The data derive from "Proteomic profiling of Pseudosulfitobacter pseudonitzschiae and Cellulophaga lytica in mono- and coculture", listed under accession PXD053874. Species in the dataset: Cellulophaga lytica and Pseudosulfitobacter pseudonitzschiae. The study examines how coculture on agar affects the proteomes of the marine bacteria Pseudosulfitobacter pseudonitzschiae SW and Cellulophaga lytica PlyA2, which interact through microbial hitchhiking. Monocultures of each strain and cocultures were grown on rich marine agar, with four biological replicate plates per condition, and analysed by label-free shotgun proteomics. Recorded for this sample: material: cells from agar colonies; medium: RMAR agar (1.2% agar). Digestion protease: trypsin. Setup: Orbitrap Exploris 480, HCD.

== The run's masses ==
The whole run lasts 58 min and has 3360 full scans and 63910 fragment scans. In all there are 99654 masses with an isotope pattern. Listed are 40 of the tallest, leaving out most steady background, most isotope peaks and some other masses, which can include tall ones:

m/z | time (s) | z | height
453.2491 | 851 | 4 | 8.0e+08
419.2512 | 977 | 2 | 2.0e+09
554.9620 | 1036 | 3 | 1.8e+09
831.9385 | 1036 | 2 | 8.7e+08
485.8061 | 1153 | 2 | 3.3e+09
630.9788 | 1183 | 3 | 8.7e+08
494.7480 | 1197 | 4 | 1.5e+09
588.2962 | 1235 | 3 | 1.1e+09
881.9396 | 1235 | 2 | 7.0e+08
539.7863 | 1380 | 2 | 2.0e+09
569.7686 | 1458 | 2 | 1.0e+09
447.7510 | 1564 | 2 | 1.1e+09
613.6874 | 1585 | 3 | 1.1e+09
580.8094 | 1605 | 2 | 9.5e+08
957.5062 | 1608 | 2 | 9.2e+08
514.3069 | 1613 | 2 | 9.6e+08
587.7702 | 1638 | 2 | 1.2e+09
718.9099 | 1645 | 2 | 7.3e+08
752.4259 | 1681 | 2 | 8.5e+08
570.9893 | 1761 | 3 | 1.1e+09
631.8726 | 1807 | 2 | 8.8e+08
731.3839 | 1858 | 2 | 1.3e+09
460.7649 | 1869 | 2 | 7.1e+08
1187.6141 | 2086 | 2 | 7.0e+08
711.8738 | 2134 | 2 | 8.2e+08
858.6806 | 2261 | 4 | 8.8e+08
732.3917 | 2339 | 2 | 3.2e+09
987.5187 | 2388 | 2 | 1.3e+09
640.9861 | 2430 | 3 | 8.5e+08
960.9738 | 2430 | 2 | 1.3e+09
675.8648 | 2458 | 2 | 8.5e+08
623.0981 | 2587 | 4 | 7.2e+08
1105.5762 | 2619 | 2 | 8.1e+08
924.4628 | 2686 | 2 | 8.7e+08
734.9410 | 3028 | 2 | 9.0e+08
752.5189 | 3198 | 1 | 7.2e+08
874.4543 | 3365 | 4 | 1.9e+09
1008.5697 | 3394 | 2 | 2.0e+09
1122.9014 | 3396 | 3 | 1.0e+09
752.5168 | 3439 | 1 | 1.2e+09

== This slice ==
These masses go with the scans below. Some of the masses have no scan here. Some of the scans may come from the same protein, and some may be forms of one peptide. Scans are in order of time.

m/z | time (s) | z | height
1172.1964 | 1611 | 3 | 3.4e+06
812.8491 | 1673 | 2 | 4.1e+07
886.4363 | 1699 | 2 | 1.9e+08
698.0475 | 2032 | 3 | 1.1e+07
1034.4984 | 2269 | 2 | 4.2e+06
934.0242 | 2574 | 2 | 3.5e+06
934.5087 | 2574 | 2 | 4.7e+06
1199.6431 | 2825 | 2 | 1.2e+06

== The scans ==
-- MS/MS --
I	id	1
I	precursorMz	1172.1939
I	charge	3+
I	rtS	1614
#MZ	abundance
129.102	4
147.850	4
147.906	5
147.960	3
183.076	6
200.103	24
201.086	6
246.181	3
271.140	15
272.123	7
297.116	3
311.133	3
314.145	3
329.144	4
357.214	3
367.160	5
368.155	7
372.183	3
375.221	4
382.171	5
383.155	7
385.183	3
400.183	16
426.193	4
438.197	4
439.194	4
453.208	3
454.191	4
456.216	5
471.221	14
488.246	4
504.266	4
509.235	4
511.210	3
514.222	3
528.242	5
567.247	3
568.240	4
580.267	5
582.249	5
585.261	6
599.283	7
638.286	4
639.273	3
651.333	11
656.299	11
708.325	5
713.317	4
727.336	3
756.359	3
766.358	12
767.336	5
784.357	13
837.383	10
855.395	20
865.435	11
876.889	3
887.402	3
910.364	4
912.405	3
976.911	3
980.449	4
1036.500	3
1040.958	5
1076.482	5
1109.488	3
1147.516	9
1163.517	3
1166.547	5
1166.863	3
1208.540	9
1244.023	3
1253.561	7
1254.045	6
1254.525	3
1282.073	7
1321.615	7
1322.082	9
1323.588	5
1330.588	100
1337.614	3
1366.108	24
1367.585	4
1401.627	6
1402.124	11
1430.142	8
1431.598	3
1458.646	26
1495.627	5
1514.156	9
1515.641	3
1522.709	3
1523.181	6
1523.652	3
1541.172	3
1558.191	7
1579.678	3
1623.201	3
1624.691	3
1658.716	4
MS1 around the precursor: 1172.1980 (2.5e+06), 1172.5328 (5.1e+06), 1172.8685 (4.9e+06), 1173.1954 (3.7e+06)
Fragment annotation: 246.181 y2, 375.221 y3, 504.266 y4, 651.333 y5, 766.358 y6, 865.435 y7, 980.449 y8, 1109.488 y9, 1323.588 y11, 1495.627 y13, 1624.691 y14, 876.889 y15++, 912.405 y16++, 1040.958 y19++, 1076.482 y20++, 1147.516 y22++, 1253.561 y24++, 1282.073 y25++, 1330.588 y26++, 1366.108 y27++, 1401.627 y28++, 1430.142 y29++, 1458.646 y30++, 1522.709 y31++, 1558.191 y32++, 200.103 b2, 271.140 b3, 400.183 b4, 471.221 b5, 599.283 b6, 656.299 b7, 713.317 b8, 784.357 b9, 855.395 b10, 129.102 y1-H2O, 357.214 y3-H2O, 1321.615 y26-H2O++, 1322.082 y26-NH3++, 1514.156 y31-NH3++, 183.076 b2-NH3, 382.171 b4-H2O, 383.155 b4-NH3, 453.208 b5-H2O, 454.191 b5-NH3, 582.249 b6-NH3, 638.286 b7-H2O, 639.273 b7-NH3, 767.336 b9-NH3, 837.383 b10-H2O, 756.359 a9, 201.086 AE internal, 272.123 AEA internal, 311.133 QAE-H2O internal, 314.145 AQGG internal, 329.144 QAE internal, 367.160 PGPD internal, 438.197 PGPDA internal, 509.235 PGPDAA internal, 1402.124 y28++ iso1
Suggested sequence: AQAEAQGGAAPGPDAAAGAEAKEGDDVEDVDFEEVK (99%)
Source protein: Chaperone protein DnaK (dnaK, F0RAD4)

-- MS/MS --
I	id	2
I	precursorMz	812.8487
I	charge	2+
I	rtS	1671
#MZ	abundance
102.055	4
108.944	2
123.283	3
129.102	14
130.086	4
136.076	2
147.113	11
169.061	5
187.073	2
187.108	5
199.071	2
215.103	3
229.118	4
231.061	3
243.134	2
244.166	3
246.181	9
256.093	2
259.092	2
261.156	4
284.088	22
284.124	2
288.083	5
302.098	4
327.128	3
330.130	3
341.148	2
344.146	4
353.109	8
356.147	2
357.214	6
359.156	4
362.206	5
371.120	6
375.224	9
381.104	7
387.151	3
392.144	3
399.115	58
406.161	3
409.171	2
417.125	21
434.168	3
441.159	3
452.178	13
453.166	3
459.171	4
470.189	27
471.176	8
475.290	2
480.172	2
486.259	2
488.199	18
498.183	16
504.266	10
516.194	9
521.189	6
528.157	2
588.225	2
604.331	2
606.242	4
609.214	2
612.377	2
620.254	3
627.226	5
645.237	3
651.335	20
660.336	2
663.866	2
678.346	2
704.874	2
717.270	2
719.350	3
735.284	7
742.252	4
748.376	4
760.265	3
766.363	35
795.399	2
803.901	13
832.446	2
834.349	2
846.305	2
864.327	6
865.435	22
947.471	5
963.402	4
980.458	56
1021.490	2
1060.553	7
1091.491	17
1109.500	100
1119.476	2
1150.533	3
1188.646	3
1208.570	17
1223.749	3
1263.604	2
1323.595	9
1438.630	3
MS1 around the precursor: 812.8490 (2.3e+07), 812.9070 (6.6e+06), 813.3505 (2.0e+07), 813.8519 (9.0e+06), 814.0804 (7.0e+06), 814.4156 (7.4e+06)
Compared with scan 1, this peptide measures about 1889.88 Da lighter. Recurring here: scan 1's y3, y4, y5, y6, y7, y8, y9 and y11.
Fragment annotation: 147.113 y1, 246.181 y2, 375.224 y3, 504.266 y4, 651.335 y5, 766.363 y6, 865.435 y7, 980.458 y8, 1109.500 y9, 1208.570 y10, 1323.595 y11, 1438.630 y12, 187.073 b2, 302.098 b3, 417.125 b4, 516.194 b5, 645.237 b6, 760.265 b7, 129.102 y1-H2O, 130.086 y1-NH3, 357.214 y3-H2O, 486.259 y4-H2O, 1091.491 y9-H2O, 169.061 b2-H2O, 284.088 b3-H2O, 399.115 b4-H2O, 498.183 b5-H2O, 627.226 b6-H2O, 742.252 b7-H2O, 102.055 a1, 488.199 a5, 187.108 DV-CO internal, 215.103 DV internal, 229.118 VE internal, 231.061 DD internal, 259.092 EE internal, 288.083 GDD internal, 330.130 DDV internal, 344.146 DVE internal, 387.151 GDDV internal, 392.144 DFE internal, 406.161 FEE internal, 459.171 DDVE internal, 521.189 DFEE internal
Suggested sequence: EGDDVEDVDFEEVK (99%)
Source protein: Chaperone protein DnaK (dnaK, F0RAD4)

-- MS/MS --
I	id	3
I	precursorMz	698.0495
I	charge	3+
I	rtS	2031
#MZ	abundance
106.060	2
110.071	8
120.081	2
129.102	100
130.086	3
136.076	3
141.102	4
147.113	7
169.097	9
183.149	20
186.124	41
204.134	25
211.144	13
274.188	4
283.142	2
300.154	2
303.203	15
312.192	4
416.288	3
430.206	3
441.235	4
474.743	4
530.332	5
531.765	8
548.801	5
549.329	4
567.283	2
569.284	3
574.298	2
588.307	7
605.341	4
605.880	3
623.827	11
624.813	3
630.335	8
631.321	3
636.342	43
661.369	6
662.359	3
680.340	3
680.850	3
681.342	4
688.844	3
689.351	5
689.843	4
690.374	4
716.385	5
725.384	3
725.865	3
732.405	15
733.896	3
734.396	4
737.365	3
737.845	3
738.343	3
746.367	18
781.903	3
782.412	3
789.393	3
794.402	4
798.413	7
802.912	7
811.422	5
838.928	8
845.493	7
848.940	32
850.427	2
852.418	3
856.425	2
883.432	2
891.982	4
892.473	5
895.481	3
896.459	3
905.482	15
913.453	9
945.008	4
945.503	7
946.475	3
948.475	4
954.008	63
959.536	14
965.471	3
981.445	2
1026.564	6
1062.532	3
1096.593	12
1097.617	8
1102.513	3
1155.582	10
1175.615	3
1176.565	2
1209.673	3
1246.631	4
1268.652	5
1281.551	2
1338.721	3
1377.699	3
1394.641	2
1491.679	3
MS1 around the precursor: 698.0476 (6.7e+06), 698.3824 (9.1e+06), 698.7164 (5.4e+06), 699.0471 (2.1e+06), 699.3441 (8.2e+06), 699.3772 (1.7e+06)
Fragment annotation: 147.113 y1, 204.134 y2, 303.203 y3, 416.288 y4, 530.332 y5, 661.369 y6, 732.405 y7, 845.493 y8, 959.536 y9, 1096.593 y10, 548.801 y10++, 1209.673 y11, 605.341 y11++, 1338.721 y12, 733.896 y13++, 798.413 y14++, 848.940 y15++, 905.482 y16++, 954.008 y17++, 636.342 y17+++, 186.124 b2, 716.385 b13++, 781.903 b14++, 838.928 b15++, 945.008 b17++, 129.102 y1-H2O, 130.086 y1-NH3, 725.384 y13-NH3++, 945.503 y17-NH3++, 169.097 b2-NH3, 183.149 PL-CO internal, 211.144 PL internal, 312.192 PLT internal, 441.235 PLTE internal, 110.071 imm H, 734.396 y13++ iso1
Suggested sequence: GKPLTEQELHNLAMNIVGK (99%)
Source protein: Na(+)-translocating NADH-quinone reductase subunit F (Celly_0624, F0RB57)

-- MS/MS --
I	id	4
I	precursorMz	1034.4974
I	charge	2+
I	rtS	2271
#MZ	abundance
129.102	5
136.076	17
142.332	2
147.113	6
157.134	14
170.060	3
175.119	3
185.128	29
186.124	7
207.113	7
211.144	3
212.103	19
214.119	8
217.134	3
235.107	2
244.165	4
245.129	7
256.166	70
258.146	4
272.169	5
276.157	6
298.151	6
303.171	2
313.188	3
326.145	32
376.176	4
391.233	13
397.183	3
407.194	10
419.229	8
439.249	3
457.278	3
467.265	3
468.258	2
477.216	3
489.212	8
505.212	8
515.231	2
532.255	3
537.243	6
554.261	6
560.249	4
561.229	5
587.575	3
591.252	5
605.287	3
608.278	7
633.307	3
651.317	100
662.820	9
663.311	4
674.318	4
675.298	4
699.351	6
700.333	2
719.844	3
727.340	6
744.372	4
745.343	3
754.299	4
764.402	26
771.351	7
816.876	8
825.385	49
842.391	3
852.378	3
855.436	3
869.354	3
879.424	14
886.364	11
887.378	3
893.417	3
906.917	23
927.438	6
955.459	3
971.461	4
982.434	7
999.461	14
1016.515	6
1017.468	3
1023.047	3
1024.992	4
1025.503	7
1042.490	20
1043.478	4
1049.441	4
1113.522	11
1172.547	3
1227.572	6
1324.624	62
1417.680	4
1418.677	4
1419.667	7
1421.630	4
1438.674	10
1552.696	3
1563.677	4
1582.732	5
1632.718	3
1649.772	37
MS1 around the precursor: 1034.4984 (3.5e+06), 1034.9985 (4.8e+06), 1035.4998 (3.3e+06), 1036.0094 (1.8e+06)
Fragment annotation: 147.113 y1, 276.157 y2, 407.194 y3, 554.261 y4, 651.317 y5, 764.402 y6, 879.424 y7, 1042.490 y8, 1113.522 y9, 1227.572 y10, 1324.624 y11, 662.820 y11++, 1438.674 y12, 719.844 y12++, 1552.696 y13, 1649.772 y14, 825.385 y14++, 906.917 y15++, 185.128 b2, 256.166 b3, 419.229 b4, 744.372 b7, 955.459 b9, 1417.680 b13, 129.102 y1-H2O, 258.146 y2-H2O, 537.243 y4-NH3, 633.307 y5-H2O, 605.287 y10-H2O++, 1421.630 y12-NH3, 1632.718 y14-NH3, 816.876 y14-NH3++, 727.340 b7-NH3, 1172.547 b11-NH3, 157.134 a2, 391.233 a4, 1025.503 prec-H2O++, 207.113 AY-CO internal, 211.144 IP internal, 212.103 PN internal, 217.134 PF-CO internal, 235.107 AY internal, 245.129 PF internal, 326.145 PNN internal, 397.183 NPNA internal, 489.212 YPNN internal, 505.212 PFME internal, 561.229 PNAYD internal, 608.278 PNNPNA internal, 674.318 PNAYDI internal, 136.076 imm Y, 1418.677 b13 iso1
Suggested sequence: AIAYPNNPNAYDIPFMEK (99%)
Source protein: Na(+)-translocating NADH-quinone reductase subunit F (Celly_0624, F0RB57)

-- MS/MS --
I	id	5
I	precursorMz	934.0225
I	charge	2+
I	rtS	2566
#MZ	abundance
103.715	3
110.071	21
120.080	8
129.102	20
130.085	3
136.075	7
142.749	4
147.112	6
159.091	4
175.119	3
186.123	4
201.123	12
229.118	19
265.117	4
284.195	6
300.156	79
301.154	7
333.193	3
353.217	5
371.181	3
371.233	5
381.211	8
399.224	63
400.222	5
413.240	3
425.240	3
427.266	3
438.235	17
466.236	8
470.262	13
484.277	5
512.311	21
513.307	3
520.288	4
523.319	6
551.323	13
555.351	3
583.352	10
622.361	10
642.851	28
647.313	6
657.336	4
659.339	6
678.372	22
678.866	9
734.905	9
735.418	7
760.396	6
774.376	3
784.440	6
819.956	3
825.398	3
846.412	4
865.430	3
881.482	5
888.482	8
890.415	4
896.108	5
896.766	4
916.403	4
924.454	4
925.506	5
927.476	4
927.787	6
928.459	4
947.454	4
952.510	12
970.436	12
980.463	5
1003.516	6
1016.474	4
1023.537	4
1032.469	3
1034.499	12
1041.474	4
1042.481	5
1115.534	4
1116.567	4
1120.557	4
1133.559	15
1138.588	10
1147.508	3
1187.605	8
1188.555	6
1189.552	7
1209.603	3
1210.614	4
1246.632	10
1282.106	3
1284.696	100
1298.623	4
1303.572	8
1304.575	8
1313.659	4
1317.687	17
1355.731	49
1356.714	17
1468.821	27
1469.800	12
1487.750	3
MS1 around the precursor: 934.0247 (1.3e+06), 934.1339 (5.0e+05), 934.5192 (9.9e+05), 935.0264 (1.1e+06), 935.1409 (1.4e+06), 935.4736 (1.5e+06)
Fragment annotation: 147.112 y1, 333.193 y2, 647.313 y5, 760.396 y6, 888.482 y7, 1003.516 y8, 1284.696 y11, 642.851 y11++, 1355.731 y12, 678.372 y12++, 1468.821 y13, 734.905 y13++, 784.440 y14++, 819.956 y15++, 229.118 b2, 300.156 b3, 399.224 b4, 512.311 b5, 583.352 b6, 129.102 y1-H2O, 130.085 y1-NH3, 381.211 b4-H2O, 201.123 a2, 555.351 a6, 925.506 prec-NH3++, 284.195 LAV internal, 353.217 IAPA internal, 159.091 imm W
Suggested sequence: DLAVIAPALDKINEAWK (99%)
Source protein: Chaperone protein DnaK (dnaK, F0RAD4)

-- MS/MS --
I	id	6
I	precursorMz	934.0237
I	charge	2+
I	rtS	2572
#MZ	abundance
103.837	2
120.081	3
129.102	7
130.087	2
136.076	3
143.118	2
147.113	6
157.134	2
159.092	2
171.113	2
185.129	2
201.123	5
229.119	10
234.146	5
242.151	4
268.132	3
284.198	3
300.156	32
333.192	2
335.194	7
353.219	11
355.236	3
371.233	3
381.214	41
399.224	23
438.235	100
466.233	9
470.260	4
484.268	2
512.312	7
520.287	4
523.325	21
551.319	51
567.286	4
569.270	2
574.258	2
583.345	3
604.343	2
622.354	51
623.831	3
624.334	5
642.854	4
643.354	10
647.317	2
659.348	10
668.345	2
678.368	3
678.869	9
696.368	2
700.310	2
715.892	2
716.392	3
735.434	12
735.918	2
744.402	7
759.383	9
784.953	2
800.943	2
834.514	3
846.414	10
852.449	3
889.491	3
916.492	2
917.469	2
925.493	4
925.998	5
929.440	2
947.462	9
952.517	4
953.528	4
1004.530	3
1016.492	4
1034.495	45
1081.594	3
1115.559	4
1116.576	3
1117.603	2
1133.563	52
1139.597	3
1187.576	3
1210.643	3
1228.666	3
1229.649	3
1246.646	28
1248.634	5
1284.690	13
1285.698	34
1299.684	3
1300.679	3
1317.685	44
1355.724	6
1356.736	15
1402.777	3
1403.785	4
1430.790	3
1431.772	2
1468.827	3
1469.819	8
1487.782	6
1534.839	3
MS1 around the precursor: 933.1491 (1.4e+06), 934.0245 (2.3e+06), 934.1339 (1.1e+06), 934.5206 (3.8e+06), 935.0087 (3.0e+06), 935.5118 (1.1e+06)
Same precursor as scan 5 and at about the same time. Shared peaks include scan 5's y1, y2, y5, y11, y11++, y12, y12++ and y13.
Fragment annotation: 147.113 y1, 333.192 y2, 647.317 y5, 1284.690 y11, 642.854 y11++, 1355.724 y12, 678.368 y12++, 1468.827 y13, 229.119 b2, 300.156 b3, 399.224 b4, 512.312 b5, 583.345 b6, 1534.839 b15, 129.102 y1-H2O, 130.087 y1-NH3, 381.214 b4-H2O, 852.449 b16-NH3++, 201.123 a2, 925.493 prec-NH3++, 159.092 imm W, 925.998 prec-NH3++ iso1
Suggested sequence: DLAVIAPALDKINEAWK (99%)
Source protein: Chaperone protein DnaK (dnaK, F0RAD4)

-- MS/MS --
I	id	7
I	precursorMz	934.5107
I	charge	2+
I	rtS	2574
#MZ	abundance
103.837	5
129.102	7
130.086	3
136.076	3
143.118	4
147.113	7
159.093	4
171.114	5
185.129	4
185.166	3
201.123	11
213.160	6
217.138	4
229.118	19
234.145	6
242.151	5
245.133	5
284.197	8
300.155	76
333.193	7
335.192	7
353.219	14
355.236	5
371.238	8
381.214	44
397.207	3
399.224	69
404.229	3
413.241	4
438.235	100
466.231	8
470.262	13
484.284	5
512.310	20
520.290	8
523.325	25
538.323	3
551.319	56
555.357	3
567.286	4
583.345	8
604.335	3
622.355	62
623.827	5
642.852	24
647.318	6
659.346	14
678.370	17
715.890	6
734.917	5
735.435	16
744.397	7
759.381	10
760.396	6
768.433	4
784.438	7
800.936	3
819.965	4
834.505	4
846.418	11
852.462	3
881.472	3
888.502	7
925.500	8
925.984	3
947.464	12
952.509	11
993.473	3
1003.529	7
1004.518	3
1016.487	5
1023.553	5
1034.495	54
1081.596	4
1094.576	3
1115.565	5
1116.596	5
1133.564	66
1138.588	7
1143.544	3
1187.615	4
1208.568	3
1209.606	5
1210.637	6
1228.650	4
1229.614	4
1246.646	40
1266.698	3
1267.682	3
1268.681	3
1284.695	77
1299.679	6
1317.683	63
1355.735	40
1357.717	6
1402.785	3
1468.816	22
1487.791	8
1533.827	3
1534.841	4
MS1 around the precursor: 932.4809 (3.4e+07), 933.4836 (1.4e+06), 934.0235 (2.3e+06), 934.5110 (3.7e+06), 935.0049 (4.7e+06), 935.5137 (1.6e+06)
Fragment annotation: 147.113 y1, 333.193 y2, 404.229 y3, 647.318 y5, 760.396 y6, 888.502 y7, 1003.529 y8, 1116.596 y9, 1284.695 y11, 642.852 y11++, 1355.735 y12, 678.370 y12++, 1468.816 y13, 734.917 y13++, 784.438 y14++, 819.965 y15++, 229.118 b2, 300.155 b3, 399.224 b4, 512.310 b5, 583.345 b6, 1534.841 b15, 129.102 y1-H2O, 130.086 y1-NH3, 1266.698 y11-H2O, 1267.682 y11-NH3, 381.214 b4-H2O, 852.462 b16-NH3++, 201.123 a2, 925.500 prec-NH3++, 284.197 LAV internal, 353.219 IAPA internal, 355.236 AVIA internal, 397.207 PALD internal, 159.093 imm W, 1268.681 y11-NH3 iso1
Suggested sequence: DLAVIAPALDKINEAWK selected as M+1 (90%)
Source protein: Chaperone protein DnaK (dnaK, F0RAD4)

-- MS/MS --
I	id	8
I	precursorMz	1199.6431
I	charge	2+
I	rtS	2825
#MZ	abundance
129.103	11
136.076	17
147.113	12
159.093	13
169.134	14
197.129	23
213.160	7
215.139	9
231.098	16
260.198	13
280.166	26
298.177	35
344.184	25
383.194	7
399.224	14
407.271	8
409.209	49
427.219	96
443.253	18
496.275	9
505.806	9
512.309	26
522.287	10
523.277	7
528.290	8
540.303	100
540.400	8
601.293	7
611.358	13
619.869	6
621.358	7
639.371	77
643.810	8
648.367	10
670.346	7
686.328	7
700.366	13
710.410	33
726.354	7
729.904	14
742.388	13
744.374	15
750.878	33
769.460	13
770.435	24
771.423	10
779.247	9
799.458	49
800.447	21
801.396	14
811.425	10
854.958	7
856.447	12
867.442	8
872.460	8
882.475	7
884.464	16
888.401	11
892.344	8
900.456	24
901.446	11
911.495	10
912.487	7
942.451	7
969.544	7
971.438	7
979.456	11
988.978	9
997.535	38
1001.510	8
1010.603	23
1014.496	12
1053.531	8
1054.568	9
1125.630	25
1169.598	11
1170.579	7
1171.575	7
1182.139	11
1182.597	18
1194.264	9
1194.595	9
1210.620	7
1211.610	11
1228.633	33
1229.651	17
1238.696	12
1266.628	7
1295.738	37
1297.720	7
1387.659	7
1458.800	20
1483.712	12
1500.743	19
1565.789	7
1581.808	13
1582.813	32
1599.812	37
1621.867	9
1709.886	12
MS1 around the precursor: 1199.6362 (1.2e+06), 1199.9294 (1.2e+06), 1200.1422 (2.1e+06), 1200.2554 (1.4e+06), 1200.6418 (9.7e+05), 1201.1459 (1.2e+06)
Fragment annotation: no assignments
Suggested sequence: no reliable match

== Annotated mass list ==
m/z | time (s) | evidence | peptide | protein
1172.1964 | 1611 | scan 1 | AQAEAQGGAAPGPDAAAGAEAKEGDDVEDVDFEEVK | dnaK
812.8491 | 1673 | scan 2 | EGDDVEDVDFEEVK | dnaK
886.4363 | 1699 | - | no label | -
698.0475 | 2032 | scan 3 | GKPLTEQELHNLAMNIVGK | Na(+)-translocating NADH-quinone reductase subunit F (F0RB57)
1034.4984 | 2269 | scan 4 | AIAYPNNPNAYDIPFMEK | Na(+)-translocating NADH-quinone reductase subunit F (F0RB57)
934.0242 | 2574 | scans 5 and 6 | DLAVIAPALDKINEAWK | dnaK
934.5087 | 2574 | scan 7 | DLAVIAPALDKINEAWK selected as M+1 | dnaK
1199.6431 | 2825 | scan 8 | no label | -

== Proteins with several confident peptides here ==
- Scans 1, 2, 5, 6 and 7: 3 peptides of Chaperone protein DnaK (dnaK, F0RAD4). These scans cover residues 574-590 and 599-634 of its 634 residues.
- Scans 3 and 4: 2 peptides of Na(+)-translocating NADH-quinone reductase subunit F (Celly_0624, F0RB57). These scans cover residues 2-20 and 57-74 of its 119 residues.